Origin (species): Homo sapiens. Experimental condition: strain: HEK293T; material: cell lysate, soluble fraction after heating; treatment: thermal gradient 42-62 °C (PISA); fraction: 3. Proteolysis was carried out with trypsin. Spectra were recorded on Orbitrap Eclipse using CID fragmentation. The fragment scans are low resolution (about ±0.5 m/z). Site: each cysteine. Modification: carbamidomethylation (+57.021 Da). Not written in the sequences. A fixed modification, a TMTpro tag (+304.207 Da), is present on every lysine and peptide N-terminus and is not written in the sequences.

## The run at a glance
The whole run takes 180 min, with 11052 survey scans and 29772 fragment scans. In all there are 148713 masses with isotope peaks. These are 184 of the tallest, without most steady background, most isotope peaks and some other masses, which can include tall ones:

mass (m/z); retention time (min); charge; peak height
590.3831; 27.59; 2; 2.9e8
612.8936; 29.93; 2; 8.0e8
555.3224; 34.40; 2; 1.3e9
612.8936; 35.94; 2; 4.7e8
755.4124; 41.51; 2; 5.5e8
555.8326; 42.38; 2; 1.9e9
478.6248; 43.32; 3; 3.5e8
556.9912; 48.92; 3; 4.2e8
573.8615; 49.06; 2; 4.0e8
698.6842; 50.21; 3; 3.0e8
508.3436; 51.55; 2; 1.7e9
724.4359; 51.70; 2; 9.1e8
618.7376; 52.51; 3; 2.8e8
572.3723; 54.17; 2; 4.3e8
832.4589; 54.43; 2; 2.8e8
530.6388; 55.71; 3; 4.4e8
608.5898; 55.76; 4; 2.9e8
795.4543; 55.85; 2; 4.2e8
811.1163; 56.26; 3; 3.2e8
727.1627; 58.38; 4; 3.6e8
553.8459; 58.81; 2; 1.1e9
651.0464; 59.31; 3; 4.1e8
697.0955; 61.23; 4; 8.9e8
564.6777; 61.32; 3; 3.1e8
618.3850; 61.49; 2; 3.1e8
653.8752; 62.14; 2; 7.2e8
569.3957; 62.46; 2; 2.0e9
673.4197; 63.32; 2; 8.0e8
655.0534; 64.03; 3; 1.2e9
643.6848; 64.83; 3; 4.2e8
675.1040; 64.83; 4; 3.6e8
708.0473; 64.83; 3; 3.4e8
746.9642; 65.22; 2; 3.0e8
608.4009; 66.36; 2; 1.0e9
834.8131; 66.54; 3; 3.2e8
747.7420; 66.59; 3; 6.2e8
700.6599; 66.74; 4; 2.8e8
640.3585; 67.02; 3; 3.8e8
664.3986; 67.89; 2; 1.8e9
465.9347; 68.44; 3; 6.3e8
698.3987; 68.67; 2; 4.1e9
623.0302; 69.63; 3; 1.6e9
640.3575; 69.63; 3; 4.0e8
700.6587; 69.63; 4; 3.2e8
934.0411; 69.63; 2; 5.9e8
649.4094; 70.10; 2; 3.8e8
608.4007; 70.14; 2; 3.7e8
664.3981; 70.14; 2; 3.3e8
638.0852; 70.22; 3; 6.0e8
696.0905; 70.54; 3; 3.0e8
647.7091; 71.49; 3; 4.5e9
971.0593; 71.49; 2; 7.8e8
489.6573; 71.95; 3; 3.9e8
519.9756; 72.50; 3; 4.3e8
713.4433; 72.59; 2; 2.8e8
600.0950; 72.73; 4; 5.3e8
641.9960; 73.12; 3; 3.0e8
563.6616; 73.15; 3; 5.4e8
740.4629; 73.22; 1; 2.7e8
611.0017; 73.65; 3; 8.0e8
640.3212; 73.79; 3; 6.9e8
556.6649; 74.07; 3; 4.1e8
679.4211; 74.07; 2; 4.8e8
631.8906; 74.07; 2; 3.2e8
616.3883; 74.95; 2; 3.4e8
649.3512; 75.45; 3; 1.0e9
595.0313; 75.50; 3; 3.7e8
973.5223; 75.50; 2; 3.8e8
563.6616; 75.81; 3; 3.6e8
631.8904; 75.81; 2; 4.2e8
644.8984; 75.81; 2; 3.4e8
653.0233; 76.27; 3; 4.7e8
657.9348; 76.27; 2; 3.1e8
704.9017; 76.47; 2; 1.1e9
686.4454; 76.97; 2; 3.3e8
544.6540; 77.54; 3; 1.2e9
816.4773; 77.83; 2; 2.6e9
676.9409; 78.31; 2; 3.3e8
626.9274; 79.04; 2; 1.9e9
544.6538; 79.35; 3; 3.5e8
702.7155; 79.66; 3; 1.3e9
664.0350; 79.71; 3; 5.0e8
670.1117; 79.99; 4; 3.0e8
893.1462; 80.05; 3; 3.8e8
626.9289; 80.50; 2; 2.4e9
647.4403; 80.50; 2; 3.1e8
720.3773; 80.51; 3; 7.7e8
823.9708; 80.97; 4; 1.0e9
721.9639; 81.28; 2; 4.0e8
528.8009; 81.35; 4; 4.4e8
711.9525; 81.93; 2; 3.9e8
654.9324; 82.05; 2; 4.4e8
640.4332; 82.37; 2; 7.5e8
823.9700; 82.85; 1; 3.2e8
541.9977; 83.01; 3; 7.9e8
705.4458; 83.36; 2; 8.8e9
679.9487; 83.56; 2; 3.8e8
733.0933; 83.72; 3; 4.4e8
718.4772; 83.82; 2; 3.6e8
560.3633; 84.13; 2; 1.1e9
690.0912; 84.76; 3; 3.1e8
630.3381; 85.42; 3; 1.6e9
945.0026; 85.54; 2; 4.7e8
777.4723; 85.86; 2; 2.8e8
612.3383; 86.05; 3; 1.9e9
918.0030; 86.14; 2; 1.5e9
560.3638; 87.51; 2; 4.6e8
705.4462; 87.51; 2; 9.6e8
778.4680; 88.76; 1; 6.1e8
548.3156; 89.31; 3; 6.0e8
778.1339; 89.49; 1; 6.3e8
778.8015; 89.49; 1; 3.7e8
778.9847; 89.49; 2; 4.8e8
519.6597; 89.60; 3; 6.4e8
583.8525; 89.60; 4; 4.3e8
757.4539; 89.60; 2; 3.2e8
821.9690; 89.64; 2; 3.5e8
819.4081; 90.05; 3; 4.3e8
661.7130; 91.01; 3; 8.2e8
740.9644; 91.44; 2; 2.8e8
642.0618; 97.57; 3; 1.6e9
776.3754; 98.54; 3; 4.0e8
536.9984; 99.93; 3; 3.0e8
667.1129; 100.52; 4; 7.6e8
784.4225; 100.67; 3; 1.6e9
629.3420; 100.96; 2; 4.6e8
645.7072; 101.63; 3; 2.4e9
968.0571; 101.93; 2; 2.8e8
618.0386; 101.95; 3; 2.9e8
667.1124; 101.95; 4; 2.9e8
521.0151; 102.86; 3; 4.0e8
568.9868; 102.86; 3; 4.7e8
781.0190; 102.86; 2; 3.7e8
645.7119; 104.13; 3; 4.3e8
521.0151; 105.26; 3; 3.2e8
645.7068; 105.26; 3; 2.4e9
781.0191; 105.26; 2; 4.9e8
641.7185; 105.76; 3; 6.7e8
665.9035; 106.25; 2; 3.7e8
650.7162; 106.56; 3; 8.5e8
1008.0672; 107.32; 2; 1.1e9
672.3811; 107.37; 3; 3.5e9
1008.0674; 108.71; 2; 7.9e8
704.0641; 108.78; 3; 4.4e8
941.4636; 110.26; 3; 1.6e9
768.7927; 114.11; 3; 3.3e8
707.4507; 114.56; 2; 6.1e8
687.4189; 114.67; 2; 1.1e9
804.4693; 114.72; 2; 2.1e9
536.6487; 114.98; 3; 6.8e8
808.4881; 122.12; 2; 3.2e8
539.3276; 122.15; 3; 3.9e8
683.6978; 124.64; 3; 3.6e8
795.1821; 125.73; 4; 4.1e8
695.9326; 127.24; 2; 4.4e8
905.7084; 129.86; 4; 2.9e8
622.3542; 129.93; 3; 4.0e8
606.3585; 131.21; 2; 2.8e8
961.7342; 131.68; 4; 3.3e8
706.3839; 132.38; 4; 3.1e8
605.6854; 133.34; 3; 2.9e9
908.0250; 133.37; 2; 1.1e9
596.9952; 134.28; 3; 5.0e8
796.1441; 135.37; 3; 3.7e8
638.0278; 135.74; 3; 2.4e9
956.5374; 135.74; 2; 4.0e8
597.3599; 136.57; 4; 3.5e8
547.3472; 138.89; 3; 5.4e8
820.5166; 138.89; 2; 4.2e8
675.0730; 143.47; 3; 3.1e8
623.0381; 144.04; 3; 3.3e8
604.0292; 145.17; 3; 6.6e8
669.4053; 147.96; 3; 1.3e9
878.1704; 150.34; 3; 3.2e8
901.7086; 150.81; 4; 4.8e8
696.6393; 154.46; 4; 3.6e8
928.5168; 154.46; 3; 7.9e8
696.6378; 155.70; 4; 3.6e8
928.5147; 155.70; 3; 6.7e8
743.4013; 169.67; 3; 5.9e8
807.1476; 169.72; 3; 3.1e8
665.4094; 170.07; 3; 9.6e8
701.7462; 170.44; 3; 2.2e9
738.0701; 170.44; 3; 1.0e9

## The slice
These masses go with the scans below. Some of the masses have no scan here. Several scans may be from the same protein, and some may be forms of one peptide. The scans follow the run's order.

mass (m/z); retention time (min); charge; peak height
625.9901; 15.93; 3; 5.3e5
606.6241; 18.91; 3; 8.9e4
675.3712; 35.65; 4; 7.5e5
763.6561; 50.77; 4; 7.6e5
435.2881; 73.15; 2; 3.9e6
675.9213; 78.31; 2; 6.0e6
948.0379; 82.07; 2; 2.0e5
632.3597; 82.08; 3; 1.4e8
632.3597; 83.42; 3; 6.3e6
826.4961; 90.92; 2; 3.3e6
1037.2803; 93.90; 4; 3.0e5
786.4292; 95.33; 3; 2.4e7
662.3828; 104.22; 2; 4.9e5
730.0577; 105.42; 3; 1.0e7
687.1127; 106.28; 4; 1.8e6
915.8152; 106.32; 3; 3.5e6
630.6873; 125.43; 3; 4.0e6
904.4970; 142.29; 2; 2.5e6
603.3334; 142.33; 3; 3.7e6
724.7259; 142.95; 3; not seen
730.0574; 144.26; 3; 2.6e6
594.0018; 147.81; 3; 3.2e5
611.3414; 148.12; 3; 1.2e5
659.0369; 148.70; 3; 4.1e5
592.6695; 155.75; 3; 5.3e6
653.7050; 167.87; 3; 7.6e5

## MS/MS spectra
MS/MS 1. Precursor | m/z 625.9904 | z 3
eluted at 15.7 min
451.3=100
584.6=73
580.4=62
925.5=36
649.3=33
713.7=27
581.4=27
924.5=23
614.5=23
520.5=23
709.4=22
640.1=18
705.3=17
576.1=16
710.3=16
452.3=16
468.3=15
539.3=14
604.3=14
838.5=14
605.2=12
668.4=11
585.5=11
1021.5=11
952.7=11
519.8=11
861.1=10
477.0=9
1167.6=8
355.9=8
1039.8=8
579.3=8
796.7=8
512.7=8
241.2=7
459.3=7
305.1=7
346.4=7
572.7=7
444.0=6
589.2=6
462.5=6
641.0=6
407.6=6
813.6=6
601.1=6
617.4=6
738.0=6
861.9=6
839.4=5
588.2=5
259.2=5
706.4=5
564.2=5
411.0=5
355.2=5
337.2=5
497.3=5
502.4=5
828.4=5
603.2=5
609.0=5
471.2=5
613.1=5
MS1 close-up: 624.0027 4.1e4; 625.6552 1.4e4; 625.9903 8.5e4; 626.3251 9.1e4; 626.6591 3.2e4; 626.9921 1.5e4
Ion assignments: y3++ (355.2); y1 (451.3); y1 iso1 (452.3); b1 (468.3); y5++ (477.0); b6++ (519.8); b2 (539.3); y2 (580.4); y2 iso1 (581.4); b7++ (584.6); b8-H2O++ (640.1); b8++ (649.3); b3 (668.4); y3 (709.4); b9++ (713.7); y4 (838.5); y4 iso1 (839.4); b5 (924.5); b6-NH3 (1021.5); b7 (1167.6)
Sequence: YAEQQNEEEK
Assignment confidence: 99%
Other candidates: n/a

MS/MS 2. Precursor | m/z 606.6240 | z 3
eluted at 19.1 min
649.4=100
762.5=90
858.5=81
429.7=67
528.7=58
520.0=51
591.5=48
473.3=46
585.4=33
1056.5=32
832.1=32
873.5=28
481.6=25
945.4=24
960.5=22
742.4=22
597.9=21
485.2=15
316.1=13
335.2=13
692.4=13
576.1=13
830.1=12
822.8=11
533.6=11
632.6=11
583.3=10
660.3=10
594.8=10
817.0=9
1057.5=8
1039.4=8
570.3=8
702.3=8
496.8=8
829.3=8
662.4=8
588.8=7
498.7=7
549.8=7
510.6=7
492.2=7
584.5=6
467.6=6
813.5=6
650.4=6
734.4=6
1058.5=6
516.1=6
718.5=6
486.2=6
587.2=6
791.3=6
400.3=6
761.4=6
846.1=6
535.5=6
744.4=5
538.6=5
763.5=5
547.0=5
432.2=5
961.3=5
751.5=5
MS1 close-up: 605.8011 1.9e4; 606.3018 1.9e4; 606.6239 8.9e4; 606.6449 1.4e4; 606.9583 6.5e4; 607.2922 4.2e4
Ion assignments: y2 (335.2); y6++ (429.7); a3 (492.2); y8++ (528.7); y4-H2O (583.3); y9++ (585.4); b4 (649.4); b4 iso1 (650.4); b11++ (742.4); y5 (761.4); b5 (762.5); b5 iso1 (763.5); b12++ (822.8); y6 (858.5); b7 (960.5); y8-NH3 (1039.4); y8 (1056.5)
Sequence: GASELPTPCHECR
Assignment confidence: 99%
Other candidates: n/a

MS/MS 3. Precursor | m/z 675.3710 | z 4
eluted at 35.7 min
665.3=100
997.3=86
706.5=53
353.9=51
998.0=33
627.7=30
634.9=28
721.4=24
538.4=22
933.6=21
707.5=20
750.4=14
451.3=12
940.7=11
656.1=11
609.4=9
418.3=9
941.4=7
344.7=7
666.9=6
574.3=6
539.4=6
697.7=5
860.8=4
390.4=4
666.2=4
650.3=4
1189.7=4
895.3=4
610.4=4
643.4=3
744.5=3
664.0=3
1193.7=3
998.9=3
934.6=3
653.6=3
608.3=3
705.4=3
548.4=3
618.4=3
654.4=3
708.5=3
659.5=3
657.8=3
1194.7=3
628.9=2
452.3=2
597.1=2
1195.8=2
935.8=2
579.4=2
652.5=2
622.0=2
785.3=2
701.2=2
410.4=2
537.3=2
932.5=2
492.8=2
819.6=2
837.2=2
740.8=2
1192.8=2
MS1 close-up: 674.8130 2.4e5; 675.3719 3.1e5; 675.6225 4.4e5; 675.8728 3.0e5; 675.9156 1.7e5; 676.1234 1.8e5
Ion assignments: y4++ (353.9); b2++ (418.3); y1 (451.3); y1 iso1 (452.3); y2 (538.4); y2 iso1 (539.4); y3 (609.4); y3 iso1 (610.4); b11+++ (627.7); b12+++ (665.3); y4 (706.5); y4 iso1 (707.5); b14+++ (721.4); b15+++ (750.4); y5 (819.6); b11++ (940.7); b12++ (997.3)
Sequence: KPRPSEGDEDCLPASK
Assignment confidence: 99%
Other candidates: n/a

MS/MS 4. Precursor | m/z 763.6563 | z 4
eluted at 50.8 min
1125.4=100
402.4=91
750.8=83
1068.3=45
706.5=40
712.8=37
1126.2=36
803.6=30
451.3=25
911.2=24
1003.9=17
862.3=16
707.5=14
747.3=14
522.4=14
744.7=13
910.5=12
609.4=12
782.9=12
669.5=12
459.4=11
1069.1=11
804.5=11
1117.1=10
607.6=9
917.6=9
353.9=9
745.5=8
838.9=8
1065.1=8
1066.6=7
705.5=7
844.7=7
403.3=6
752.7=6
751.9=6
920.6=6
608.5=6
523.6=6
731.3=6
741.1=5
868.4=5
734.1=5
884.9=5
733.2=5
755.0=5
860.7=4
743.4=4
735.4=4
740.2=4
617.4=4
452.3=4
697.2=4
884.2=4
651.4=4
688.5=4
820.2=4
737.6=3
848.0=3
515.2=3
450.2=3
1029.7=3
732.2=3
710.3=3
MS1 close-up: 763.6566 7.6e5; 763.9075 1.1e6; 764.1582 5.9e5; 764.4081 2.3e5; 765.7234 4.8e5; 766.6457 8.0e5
Ion assignments: y4++ (353.9); y5++ (402.4); y1 (451.3); y1 iso1 (452.3); y6++ (459.4); y2 (522.4); y2 iso1 (523.6); b14+++ (607.6); y3 (609.4); b15+++ (669.5); y4-H2O (688.5); y4 (706.5); y4 iso1 (707.5); b16+++ (712.8); b17+++ (750.8); b18+++ (782.9); y5 (803.6); y5 iso1 (804.5); b14++ (910.5); y6 (917.6); b15++ (1003.9); b16++ (1068.3); b17++ (1125.4)
Sequence: QHQPCRPIGTPSGVWENPPSAK
Assignment confidence: 99%
Other candidates: n/a

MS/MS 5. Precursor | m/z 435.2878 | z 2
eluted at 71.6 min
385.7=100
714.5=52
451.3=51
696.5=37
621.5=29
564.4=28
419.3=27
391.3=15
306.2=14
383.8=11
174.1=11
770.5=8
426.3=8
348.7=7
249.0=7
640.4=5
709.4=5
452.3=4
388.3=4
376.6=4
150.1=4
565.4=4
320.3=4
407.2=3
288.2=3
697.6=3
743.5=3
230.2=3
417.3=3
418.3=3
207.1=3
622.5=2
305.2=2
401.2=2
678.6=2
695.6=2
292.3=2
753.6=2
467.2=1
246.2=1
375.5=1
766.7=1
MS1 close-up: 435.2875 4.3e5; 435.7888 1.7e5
Ion assignments: no assignments
Sequence: unknown

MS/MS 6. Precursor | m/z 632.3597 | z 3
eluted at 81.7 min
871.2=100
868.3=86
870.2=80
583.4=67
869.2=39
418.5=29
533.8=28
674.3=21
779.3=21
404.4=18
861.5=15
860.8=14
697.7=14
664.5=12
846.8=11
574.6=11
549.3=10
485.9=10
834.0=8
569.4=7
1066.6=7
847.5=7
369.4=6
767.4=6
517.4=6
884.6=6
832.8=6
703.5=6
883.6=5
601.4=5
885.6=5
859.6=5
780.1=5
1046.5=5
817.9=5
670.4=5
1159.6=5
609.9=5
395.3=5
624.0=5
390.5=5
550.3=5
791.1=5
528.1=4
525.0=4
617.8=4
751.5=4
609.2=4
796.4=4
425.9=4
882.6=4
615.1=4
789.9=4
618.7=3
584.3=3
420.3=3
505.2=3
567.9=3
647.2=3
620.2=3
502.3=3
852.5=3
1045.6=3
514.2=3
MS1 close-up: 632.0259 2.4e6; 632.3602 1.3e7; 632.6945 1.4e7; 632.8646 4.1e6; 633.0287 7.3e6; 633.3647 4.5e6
Ion assignments: y7-H2O++ (485.9); y4 (549.3); y4 iso1 (550.3); b6++ (674.3); b9++ (860.8); y8 (1045.6)
Sequence: KLGFYEWTSR
Assignment confidence: 90%
Other candidates: n/a

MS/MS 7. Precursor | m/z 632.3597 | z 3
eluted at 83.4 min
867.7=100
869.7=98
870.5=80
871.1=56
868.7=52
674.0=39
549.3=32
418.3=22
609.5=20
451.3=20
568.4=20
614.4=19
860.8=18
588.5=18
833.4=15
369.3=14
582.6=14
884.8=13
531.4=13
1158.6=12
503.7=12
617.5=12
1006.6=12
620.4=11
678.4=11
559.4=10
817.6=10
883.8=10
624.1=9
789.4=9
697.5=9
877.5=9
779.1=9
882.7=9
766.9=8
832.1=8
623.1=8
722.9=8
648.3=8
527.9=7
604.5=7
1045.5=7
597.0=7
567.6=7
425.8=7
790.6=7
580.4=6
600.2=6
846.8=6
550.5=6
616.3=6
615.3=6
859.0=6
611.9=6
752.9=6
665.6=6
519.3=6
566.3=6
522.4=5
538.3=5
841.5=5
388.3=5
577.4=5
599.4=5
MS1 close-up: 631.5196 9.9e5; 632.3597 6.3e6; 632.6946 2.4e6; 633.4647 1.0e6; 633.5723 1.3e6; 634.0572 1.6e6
Same precursor as scan 6, but 2 min later. Shared peaks include scan 6's b6++, b9++, y4 and y8.
Ion assignments: b1++ (369.3); b2++ (425.8); b4++ (527.9); y4 (549.3); b5++ (609.5); b6++ (674.0); y5 (678.4); b7++ (766.9); b8++ (817.6); y6 (841.5); b9++ (860.8); y8 (1045.5); y9 (1158.6)
Sequence: KLGFYEWTSR
Assignment confidence: 99%
Other candidates: n/a

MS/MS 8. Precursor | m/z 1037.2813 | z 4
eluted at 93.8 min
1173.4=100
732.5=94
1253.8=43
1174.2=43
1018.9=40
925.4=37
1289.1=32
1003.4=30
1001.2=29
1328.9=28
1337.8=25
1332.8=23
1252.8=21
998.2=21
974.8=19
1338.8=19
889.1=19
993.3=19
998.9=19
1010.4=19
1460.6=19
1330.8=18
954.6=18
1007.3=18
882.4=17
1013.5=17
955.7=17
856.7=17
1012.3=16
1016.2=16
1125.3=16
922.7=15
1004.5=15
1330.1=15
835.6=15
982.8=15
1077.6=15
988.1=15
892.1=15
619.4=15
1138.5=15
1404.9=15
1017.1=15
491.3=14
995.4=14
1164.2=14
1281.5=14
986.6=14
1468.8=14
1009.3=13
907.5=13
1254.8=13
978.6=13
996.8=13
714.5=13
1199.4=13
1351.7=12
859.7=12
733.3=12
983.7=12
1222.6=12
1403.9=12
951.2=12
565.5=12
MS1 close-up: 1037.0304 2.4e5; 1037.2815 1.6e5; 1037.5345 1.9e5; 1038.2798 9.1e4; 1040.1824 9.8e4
Ion assignments: y2 (565.5); b3 (619.4); b4-H2O (714.5); b4 (732.5); y12++ (856.7); y20+++ (859.7); y13++ (925.4); y14++ (974.8); y28+++ (1138.5); y18++ (1173.4); y20++ (1289.1); b9 (1337.8); b9 iso1 (1338.8); y24++ (1468.8)
Sequence: LNSLPSEYESGSACPAQTVHYRPINLSSSENK as its M+2 isotope
Assignment confidence: 85%
Other candidates: n/a

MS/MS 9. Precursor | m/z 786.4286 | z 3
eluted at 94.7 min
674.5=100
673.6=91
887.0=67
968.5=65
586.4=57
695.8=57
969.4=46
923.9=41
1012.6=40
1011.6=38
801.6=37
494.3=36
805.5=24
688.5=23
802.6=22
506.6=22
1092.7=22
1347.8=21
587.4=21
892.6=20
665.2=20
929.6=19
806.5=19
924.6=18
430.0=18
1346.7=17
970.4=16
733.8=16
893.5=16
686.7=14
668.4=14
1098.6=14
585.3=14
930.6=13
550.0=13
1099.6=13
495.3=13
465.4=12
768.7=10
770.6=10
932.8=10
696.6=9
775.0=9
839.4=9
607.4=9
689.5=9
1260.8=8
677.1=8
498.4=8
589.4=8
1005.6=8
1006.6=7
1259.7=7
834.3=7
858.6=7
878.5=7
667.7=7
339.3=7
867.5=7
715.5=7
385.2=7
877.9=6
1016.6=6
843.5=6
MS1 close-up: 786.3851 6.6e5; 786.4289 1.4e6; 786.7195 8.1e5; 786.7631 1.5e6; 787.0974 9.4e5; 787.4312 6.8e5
Ion assignments: y3-NH3 (385.2); b6++ (430.0); y9++ (506.6); y10++ (550.0); y5 (586.4); y5 iso1 (587.4); b3 (589.4); y6 or b11++ (673.6); b4 (688.5); b4 iso1 (689.5); b5 or y7 (801.6); b6 (858.6); b15++ (887.0); b7 (929.6); b7 iso1 (930.6); y9 (1011.6); b8 (1016.6); y10 (1098.6); b10 (1259.7); b11 (1346.7)
Sequence: GLNVIGASDQSPLQSPSNLR
Assignment confidence: 99%
Other candidates: n/a

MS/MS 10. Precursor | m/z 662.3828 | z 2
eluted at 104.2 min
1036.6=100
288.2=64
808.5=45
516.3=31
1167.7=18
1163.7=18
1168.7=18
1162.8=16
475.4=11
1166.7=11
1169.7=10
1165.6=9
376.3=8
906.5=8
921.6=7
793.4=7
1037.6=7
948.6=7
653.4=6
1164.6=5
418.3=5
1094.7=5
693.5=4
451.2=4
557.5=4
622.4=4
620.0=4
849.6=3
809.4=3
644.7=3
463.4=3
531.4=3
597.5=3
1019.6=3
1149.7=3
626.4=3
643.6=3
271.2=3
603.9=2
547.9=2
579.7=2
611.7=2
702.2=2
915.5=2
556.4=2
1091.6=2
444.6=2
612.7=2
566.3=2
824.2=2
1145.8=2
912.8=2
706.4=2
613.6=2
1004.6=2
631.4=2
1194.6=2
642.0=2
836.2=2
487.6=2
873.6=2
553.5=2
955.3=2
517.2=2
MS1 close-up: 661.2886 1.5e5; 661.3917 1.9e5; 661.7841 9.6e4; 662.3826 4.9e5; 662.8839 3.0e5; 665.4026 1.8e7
Ion assignments: y2-NH3 (271.2); y2 (288.2); b1 (376.3); b2 (475.4); y4 (516.3); y4 iso1 (517.2); b3 (622.4); prec-H2O++ (653.4); b4 (693.5); b5 (808.5); b5 iso1 (809.4); y7 (849.6); b6 (921.6); y8 (948.6); b7 (1036.6); b7 iso1 (1037.6); b8 (1149.7)
Sequence: AVFADLDLR
Assignment confidence: 99%
Other candidates: n/a

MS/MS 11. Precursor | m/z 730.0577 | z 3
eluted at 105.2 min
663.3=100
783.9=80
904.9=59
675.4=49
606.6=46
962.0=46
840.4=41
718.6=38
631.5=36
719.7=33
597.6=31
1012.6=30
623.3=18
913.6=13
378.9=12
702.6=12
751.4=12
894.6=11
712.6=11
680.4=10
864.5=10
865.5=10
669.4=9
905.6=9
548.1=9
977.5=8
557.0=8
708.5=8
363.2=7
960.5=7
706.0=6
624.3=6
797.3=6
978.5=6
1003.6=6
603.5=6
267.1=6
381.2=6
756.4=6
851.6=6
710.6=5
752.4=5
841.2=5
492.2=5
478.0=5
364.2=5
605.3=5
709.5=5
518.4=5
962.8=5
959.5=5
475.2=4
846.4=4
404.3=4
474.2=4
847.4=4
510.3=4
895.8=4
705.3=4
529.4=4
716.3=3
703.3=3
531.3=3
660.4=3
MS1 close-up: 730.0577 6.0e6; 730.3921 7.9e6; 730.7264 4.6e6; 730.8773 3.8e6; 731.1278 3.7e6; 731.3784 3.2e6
Ion assignments: y2 (267.1); y3-H2O (363.2); b4++ (378.9); y3 (381.2); y4 (510.3); b2 (529.4); b8-H2O++ (548.1); b8++ (557.0); b9-H2O++ (597.6); y5-H2O (605.3); b9++ (606.6); y5 (623.3); b10++ (663.3); y6 (751.4); y6 iso1 (752.4); b4 (756.4); b12++ (783.9); b13++ (840.4); y7-H2O (846.4); y7 (864.5); b14++ (904.9); b15++ (962.0); y8 (977.5); y8 iso1 (978.5)
Sequence: SHINPTGTVLLQLENTM[+15.9949]
Assignment confidence: 99%
Other candidates: n/a

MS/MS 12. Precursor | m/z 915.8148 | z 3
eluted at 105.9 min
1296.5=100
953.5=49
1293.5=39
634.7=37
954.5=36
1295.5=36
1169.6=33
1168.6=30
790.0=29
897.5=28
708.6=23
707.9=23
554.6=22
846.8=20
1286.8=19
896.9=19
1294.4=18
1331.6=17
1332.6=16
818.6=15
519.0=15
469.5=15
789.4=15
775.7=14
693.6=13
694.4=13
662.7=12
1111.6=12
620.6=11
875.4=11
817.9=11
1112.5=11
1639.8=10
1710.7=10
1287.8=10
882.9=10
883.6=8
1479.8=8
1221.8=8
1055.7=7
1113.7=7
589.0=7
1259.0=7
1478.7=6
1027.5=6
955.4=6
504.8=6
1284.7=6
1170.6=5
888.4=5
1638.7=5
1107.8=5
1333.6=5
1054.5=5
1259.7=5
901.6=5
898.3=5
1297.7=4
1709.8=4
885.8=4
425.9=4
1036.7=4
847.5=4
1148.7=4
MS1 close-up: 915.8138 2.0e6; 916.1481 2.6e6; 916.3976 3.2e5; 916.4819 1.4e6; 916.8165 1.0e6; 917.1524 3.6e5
Ion assignments: b2++ (425.9); b3++ (469.5); b4++ or y9-H2O++ (519.0); b5++ (554.6); b6++ (634.7); y6 (693.6); b7++ (707.9); b8++ (789.4); b9++ (817.9); b10++ (846.8); b11++ or y16-NH3++ (896.9); y8 (953.5); y8 iso1 (954.5); b4 (1036.7); y9 (1054.5); b14++ (1055.7); b5 (1107.8); y10 (1111.6); y11 (1168.6); b17++ (1221.8); y12 (1331.6); y12 iso1 (1332.6); y13 (1478.7); y14 (1638.7); y15 (1709.8)
Sequence: KLSVACFYGGTPYGGQFER
Assignment confidence: 99%
Other candidates: n/a

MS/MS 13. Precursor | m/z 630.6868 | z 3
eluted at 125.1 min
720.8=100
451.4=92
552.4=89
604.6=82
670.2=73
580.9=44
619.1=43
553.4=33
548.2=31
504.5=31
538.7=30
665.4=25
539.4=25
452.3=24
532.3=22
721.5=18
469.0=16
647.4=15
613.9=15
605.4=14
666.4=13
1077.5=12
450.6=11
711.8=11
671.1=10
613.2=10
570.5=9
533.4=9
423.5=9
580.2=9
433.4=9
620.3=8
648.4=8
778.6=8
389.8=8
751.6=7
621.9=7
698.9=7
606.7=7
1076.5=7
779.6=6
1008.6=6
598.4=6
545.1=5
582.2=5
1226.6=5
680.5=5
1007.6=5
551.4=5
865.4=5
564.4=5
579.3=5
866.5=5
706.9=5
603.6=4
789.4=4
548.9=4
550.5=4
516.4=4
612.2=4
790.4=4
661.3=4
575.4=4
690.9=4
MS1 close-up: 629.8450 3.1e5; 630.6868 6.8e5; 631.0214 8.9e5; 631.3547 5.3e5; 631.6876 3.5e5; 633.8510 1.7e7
Ion assignments: y1 (451.4); y1 iso1 (452.3); b5++ or y6-H2O++ (469.0); b6++ or a2 (504.5); b2 (532.3); b2 iso1 (533.4); b7-H2O++ (538.7); b7++ (548.2); y7++ (551.4); y2 (552.4); y2 iso1 (553.4); b8-H2O++ (604.6); b8++ (613.2); y3-H2O (647.4); y3-H2O iso1 (648.4); y3 (665.4); y3 iso1 (666.4); b9++ (670.2); b10++ (720.8); b4 (789.4); b6 (1007.6); b7-H2O (1076.5)
Sequence: QVPCFASMLTK
Assignment confidence: 99%
Other candidates: n/a

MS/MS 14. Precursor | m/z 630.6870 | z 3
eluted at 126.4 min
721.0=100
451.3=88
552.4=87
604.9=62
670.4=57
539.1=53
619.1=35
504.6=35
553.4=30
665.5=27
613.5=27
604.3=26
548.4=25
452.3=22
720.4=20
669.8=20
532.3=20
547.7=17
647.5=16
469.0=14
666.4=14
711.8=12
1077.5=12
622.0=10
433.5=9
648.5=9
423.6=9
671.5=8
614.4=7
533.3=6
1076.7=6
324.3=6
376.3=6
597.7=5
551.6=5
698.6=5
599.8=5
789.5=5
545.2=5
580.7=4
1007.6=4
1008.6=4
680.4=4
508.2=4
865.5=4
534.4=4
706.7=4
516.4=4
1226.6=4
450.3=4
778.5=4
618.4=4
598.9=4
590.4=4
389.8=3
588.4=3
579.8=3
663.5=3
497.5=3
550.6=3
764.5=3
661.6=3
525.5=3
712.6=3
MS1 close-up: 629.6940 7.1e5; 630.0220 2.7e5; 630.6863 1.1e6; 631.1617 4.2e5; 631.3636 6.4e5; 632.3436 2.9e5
Same precursor as scan 13. Recurring here: scan 13's b6, b7++, b8++, b9++, y1, y2, y3 and y7++.
Ion assignments: y1 (451.3); y1 iso1 (452.3); b5++ or y6-H2O++ (469.0); b6++ (504.6); b2 (532.3); b2 iso1 (533.3); b7-H2O++ (539.1); b7++ (547.7); y7++ (551.6); y2 (552.4); y2 iso1 (553.4); b8-H2O++ (604.3); b8++ (613.5); y3-H2O (647.5); y3 (665.5); y3 iso1 (666.4); b9++ (669.8); b10++ or y10-H2O++ (720.4); y4-H2O (778.5); b4 (789.5); y5-H2O (865.5); b6 (1007.6); b7-H2O (1076.7); b7-NH3 (1077.5)
Sequence: QVPCFASMLTK
Assignment confidence: 99%
Other candidates: n/a

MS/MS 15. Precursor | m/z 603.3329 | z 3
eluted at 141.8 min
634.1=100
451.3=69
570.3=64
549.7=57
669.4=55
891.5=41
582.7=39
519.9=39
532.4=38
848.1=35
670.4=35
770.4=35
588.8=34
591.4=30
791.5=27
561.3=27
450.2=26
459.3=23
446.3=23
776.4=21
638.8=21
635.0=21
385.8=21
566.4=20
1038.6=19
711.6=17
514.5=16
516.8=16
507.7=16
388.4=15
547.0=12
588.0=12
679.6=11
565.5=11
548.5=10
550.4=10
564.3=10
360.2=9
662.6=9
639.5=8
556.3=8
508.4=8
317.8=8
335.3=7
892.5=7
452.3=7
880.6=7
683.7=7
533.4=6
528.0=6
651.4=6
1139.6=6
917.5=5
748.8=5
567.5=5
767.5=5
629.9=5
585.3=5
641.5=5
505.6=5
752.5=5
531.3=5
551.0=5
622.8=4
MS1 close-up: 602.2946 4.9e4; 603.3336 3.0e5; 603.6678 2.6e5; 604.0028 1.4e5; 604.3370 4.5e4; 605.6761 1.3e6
Ion assignments: y2++ (335.3); y3++ (385.8); b5++ (446.3); y4-H2O++ (450.2); y1 (451.3); y1 iso1 (452.3); y4++ (459.3); y5++ (516.8); b6++ (519.9); b2 (532.4); b2 iso1 (533.4); b7-H2O++ (561.3); b7++ (570.3); y7-H2O++ (629.9); y7++ (638.8); y2-H2O (651.4); y2 (669.4); b8++ (679.6); y3-H2O (752.5); y3 (770.4); b4 (776.4); b5 (891.5); b5 iso1 (892.5); y4 (917.5); b6 (1038.6); b7 (1139.6)
Sequence: NLPFDFTW[+31.9898]K
Assignment confidence: 90%
Other candidates: n/a

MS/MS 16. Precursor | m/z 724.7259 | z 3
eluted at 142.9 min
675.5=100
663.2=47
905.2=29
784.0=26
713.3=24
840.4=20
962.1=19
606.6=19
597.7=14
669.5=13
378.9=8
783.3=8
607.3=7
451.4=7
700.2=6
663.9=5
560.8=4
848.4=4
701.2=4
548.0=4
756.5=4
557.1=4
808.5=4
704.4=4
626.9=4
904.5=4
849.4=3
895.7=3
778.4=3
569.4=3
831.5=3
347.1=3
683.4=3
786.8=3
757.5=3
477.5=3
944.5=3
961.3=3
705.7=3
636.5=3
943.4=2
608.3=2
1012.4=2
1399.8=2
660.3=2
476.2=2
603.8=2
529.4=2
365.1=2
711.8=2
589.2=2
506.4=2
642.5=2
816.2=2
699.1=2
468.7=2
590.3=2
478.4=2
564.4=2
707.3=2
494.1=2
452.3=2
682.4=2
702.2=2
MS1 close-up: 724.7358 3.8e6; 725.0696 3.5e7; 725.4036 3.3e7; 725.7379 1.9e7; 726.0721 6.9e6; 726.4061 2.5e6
Relative to scan 11, the neutral mass is about 16.00 Da lighter. Shared peaks include that scan's b2, b4, b4++, b8++, b9++, b10++, b13++ and b14++. Shifted by that mass: scan 11's y3 to 365.1, y7 to 848.4.
Ion assignments: y3-H2O (347.1); y3 (365.1); b4++ (378.9); y4-H2O (476.2); b7++ (506.4); b2 (529.4); b8++ (557.1); y5-H2O (589.2); b9-H2O++ or b9-NH3++ (597.7); b9++ (606.6); b3 (642.5); b10++ (663.2); b4 (756.5); b13++ (840.4); y7 (848.4); b14++ (904.5)
Sequence: SHINPTGTVLLQLENTM
Assignment confidence: 99%
Other candidates: n/a

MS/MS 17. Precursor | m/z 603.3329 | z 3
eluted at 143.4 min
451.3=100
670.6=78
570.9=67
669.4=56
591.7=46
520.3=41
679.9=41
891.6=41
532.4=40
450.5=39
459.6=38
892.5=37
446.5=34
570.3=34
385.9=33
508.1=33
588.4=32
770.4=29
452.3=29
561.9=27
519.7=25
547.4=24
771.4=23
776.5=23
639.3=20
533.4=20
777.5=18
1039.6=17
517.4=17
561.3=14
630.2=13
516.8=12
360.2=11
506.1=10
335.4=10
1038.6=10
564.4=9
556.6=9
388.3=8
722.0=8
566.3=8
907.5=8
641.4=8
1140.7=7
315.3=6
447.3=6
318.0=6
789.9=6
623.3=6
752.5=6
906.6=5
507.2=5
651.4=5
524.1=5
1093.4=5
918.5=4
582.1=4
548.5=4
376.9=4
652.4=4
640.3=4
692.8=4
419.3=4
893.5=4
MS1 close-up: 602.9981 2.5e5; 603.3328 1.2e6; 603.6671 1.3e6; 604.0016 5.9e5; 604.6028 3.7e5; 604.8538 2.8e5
The same precursor as scan 15, but 2 min later. The peaks in common include scan 15's y1, y2, y2++, y3, y3++, y4++, y5++ and y7++.
Ion assignments: y2++ (335.4); y3++ (385.9); b1 (419.3); b5++ (446.5); y1 (451.3); y1 iso1 (452.3); y4++ (459.6); y5++ (516.8); b6++ (519.7); b2 (532.4); b7-H2O++ (561.3); b7++ (570.3); y7++ (639.3); y2-H2O (651.4); y2 (669.4); b8-H2O++ (670.6); y3-H2O (752.5); y3 (770.4); b4 (776.5); b5 (891.6); b6 (1038.6)
Sequence: NLPFDFTW[+31.9898]K
Assignment confidence: 90%
Other candidates: n/a

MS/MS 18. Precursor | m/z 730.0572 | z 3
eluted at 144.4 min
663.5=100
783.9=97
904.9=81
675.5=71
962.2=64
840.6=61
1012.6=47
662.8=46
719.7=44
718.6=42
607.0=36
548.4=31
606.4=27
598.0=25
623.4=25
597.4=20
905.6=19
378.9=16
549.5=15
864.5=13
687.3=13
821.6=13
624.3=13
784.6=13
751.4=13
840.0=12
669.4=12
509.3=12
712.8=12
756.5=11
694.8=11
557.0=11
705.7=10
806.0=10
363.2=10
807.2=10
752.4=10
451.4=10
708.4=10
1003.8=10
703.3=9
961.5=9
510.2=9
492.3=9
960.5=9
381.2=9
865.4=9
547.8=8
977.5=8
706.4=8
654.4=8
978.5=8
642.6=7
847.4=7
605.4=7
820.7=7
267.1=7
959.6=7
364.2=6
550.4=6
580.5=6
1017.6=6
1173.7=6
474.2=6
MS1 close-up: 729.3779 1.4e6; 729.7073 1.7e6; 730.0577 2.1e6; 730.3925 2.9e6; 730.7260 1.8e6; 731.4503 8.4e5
Same precursor as scan 11, but 39 min later. Shared peaks include that scan's b14++, b15++, y2, y3, y5, y6, y7 and y8.
Ion assignments: y2 (267.1); y3-H2O (363.2); b4++ (378.9); y3 (381.2); y4-H2O (492.3); b8++ (557.0); y10-H2O++ (580.5); b9-H2O++ (597.4); y5-H2O (605.4); b9++ or y5-NH3 (606.4); y5 (623.4); y5 iso1 (624.3); b3 (642.6); b10++ (662.8); b11++ (719.7); y6 (751.4); b4 (756.5); b12++ (783.9); b13++ (840.0); y7-NH3 (847.4); y7 (864.5); y7 iso1 (865.4); b14++ (904.9); y8-H2O (959.6); b15++ (961.5); y8 (977.5)
Sequence: SHINPTGTVLLQLENTM[+15.9949]
Assignment confidence: 99%
Other candidates: n/a

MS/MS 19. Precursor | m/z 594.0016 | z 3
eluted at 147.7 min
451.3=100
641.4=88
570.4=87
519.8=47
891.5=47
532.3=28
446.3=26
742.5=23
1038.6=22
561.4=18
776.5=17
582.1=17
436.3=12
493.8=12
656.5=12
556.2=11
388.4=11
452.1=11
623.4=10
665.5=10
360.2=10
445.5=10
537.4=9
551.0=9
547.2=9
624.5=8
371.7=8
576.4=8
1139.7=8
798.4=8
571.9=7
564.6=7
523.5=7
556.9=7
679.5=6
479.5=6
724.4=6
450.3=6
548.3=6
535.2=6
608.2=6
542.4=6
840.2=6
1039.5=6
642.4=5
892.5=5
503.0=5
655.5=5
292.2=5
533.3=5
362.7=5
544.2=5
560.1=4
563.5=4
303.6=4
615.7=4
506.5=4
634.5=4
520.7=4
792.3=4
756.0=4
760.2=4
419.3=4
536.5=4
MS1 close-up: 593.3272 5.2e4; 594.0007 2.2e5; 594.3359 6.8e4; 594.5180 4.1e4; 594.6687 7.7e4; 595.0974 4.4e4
Compared with scan 15, the neutral mass is about 27.99 Da lighter. Shared peaks include scan 15's b4, b5, b5++, b6, b6++, b7, b7++ and y1. Shifted by that mass, divided by the ion's charge: scan 15's b8++ to 665.5, y2 to 641.4, y3 to 742.5, y3++ to 371.7, y4++ to 445.5.
Ion assignments: y3++ (371.7); b1 (419.3); y4-H2O++ (436.3); y4++ (445.5); b5++ (446.3); y1 (451.3); y1 iso1 (452.1); y5-H2O++ (493.8); y5++ (503.0); b6++ (519.8); b2 (532.3); b2 iso1 (533.3); b7-H2O++ (561.4); b7++ (570.4); y6++ (576.4); y2-H2O (623.4); y2 (641.4); y2 iso1 (642.4); b8-H2O++ (656.5); b8++ (665.5); y3-H2O (724.4); y3 (742.5); b4 (776.5); b5 (891.5); b5 iso1 (892.5); b6 (1038.6); b6 iso1 (1039.5); b7 (1139.7)
Sequence: NLPFDFTW[+3.9949]K
Assignment confidence: 90%
Other candidates: n/a

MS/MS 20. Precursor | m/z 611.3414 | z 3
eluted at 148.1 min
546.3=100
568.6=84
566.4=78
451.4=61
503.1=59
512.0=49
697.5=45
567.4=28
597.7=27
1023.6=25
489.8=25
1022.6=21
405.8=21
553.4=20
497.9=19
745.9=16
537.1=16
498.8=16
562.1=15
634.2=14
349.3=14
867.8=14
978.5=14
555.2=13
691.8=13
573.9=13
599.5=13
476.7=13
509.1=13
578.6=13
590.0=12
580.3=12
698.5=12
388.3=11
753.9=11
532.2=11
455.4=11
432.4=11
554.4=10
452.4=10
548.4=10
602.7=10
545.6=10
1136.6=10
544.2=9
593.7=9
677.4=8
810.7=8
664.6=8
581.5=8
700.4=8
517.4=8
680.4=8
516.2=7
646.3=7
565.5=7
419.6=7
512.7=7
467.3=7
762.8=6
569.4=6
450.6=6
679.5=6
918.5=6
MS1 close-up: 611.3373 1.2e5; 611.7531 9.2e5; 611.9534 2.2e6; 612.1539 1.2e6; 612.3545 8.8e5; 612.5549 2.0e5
Ion assignments: y1 (451.4); b6-H2O++ (503.1); b6++ (512.0); y6++ (512.7); y2-H2O (548.4); y2 (566.4); b7-H2O++ or y7++ (568.6); b8++ (634.2); y3 (679.5); b6 (1022.6); y6 (1023.6); y7 or b7-NH3 (1136.6)
Sequence: FDEIVNMLDK
Assignment confidence: 95%
Other candidates: n/a

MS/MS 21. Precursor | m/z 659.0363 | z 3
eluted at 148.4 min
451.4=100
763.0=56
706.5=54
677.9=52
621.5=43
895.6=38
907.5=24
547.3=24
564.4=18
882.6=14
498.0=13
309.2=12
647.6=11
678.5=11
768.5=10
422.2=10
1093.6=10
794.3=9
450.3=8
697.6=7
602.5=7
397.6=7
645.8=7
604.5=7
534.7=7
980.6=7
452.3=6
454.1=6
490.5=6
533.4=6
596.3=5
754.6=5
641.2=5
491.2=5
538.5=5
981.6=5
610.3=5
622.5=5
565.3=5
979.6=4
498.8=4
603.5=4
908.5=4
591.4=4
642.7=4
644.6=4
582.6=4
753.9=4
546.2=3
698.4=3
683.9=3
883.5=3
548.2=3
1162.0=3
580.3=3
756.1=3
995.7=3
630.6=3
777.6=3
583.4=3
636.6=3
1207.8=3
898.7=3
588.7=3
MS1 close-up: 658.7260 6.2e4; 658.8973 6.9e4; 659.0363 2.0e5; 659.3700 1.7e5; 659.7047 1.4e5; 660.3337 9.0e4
Ion assignments: y1 (451.4); y1 iso1 (452.3); b7++ (547.3); y2 (564.4); y2 iso1 (565.3); y7++ (591.4); y3 (621.5); y3 iso1 (622.5); b4 (647.6); b9++ (677.9); b10++ (706.5); b11++ (763.0); y4 (768.5); b5 (794.3); y5 (882.6); y5 iso1 (883.5); b6 (907.5); b6 iso1 (908.5); b7 (1093.6)
Sequence: GGDIM[+15.9949]LWNFGIK
Assignment confidence: 99%
Other candidates: n/a

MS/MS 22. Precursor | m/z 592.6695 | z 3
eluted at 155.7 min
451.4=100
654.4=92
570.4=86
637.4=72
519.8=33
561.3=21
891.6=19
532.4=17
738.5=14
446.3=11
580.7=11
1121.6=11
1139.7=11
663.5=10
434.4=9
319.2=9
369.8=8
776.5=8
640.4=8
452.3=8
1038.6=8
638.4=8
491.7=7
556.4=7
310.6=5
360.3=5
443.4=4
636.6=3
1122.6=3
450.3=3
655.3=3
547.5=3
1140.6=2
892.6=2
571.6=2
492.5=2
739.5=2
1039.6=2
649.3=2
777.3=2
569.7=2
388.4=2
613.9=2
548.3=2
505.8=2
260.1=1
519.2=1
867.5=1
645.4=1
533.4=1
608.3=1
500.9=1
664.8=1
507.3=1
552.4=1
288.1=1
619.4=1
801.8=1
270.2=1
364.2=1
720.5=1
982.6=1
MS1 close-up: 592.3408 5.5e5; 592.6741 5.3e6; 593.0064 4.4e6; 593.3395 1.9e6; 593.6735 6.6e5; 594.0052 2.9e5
Relative to scan 19, the neutral mass is about 4.00 Da lighter. Recurring here: that scan's b4, b5, b5++, b6, b6++, b7, b7++ and y1. Moved by the same mass, divided by the ion's charge: scan 19's b8++ to 663.5, y2 to 637.4, y3 to 738.5, y3++ to 369.8, y4++ to 443.4.
Ion assignments: y2++ (319.2); y3++ (369.8); y4-H2O++ or y1-NH3 (434.4); y4++ (443.4); b5++ (446.3); y1 (451.4); y1 iso1 (452.3); y5-H2O++ (491.7); b6++ (519.8); b2 (532.4); b2 iso1 (533.4); b7-H2O++ (561.3); b7++ (570.4); y2 (637.4); y2 iso1 (638.4); b8-H2O++ (654.4); b8++ (663.5); y3 (738.5); y3 iso1 (739.5); b4 (776.5); b4 iso1 (777.3); b5 (891.6); b5 iso1 (892.6); b6 (1038.6); b6 iso1 (1039.6); b7-H2O (1121.6); b7 (1139.7); b7 iso1 (1140.6)
Sequence: NLPFDFTWK
Assignment confidence: 99%
Other candidates: n/a

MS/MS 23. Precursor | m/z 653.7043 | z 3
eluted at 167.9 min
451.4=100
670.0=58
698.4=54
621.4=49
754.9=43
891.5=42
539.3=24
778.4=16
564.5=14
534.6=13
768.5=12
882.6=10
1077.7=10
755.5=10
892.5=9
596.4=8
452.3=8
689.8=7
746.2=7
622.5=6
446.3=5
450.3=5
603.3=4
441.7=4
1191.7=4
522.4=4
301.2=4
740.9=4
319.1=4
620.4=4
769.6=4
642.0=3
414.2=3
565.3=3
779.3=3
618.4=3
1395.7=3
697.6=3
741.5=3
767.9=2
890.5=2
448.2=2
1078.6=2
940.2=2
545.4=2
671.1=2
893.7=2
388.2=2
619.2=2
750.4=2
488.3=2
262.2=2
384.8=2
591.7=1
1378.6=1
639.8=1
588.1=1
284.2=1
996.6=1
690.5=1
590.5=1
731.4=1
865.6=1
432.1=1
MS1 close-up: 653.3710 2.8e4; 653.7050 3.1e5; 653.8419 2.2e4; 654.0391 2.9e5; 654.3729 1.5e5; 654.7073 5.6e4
Compared with scan 21, the neutral mass is about 16.00 Da lighter. The peaks in common include scan 21's y1, y2, y3, y4 and y5. Shifted by that mass, divided by the ion's charge: that scan's b5 to 778.4, b6 to 891.5, b7 to 1077.7, b7++ to 539.3, b9++ to 670.0.
Ion assignments: y5++ (441.7); b6++ (446.3); y1 (451.4); y1 iso1 (452.3); y6++ (534.6); b7++ (539.3); y2 (564.5); y2 iso1 (565.3); b8++ (596.4); y3 (621.4); y3 iso1 (622.5); b9++ (670.0); b10++ (698.4); b11++ (754.9); y4 (768.5); y4 iso1 (769.6); b5 (778.4); b5 iso1 (779.3); y5 (882.6); b6 (891.5); b6 iso1 (892.5); b7 (1077.7); b7 iso1 (1078.6); b8 (1191.7); b10 (1395.7)
Sequence: GGDIMLWNFGIK
Assignment confidence: 99%
Other candidates: n/a

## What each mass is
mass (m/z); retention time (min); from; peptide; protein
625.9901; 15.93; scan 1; YAEQQNEEEK; DHX29
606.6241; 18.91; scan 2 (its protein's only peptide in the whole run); GASELPTPCHECR; DPH7 (rests on one peptide)
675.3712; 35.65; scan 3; KPRPSEGDEDCLPASK; RPP30
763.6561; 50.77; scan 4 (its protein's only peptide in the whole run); QHQPCRPIGTPSGVWENPPSAK; GPBP1L1 (rests on one peptide)
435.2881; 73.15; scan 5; unknown; -
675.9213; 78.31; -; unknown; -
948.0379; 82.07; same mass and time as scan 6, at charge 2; KLGFYEWTSR; GLA
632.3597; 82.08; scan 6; KLGFYEWTSR; GLA
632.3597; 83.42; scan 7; KLGFYEWTSR; GLA
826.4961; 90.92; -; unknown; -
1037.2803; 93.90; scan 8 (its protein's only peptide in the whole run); LNSLPSEYESGSACPAQTVHYRPINLSSSENK as its M+2 isotope; PLEKHA5 (rests on one peptide)
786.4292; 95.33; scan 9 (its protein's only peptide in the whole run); GLNVIGASDQSPLQSPSNLR; PLEKHA5 (rests on one peptide)
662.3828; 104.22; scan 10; AVFADLDLR; RPP30
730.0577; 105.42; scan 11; SHINPTGTVLLQLENTM[+15.9949]; GLA
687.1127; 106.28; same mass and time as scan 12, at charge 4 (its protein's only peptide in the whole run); KLSVACFYGGTPYGGQFER; DDX21 (rests on one peptide)
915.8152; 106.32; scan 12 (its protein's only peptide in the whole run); KLSVACFYGGTPYGGQFER; DDX21 (rests on one peptide)
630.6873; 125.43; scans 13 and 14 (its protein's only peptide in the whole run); QVPCFASMLTK; CASP6 (rests on one peptide)
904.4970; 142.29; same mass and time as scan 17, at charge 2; NLPFDFTW[+31.9898]K; HNRNPM
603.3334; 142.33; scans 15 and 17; NLPFDFTW[+31.9898]K; HNRNPM
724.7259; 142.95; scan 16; SHINPTGTVLLQLENTM; GLA
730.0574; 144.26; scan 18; SHINPTGTVLLQLENTM[+15.9949]; GLA
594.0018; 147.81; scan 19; NLPFDFTW[+3.9949]K; HNRNPM
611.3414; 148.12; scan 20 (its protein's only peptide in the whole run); FDEIVNMLDK; EPHA5 (rests on one peptide)
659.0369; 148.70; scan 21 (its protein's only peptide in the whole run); GGDIM[+15.9949]LWNFGIK; DDB2 (rests on one peptide)
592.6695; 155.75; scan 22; NLPFDFTWK; HNRNPM
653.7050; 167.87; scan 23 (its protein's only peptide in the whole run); GGDIMLWNFGIK; DDB2 (rests on one peptide)

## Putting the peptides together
- Scans 3 and 10: 2 peptides of Ribonuclease P protein subunit p30 (RPP30, P78346). These scans cover residues 2-10 and 247-262 of its 268 residues.
- Scans 6, 7, 11, 16 and 18: 2 peptides of Alpha-galactosidase A (GLA, P06280). These scans cover residues 393-402 and 405-421 of its 429 residues.
- Scans 8 and 9: 2 peptides of Pleckstrin homology domain-containing family A member 5 (PLEKHA5, Q9HAU0). These scans cover residues 346-377 and 923-942 of its 1116 residues.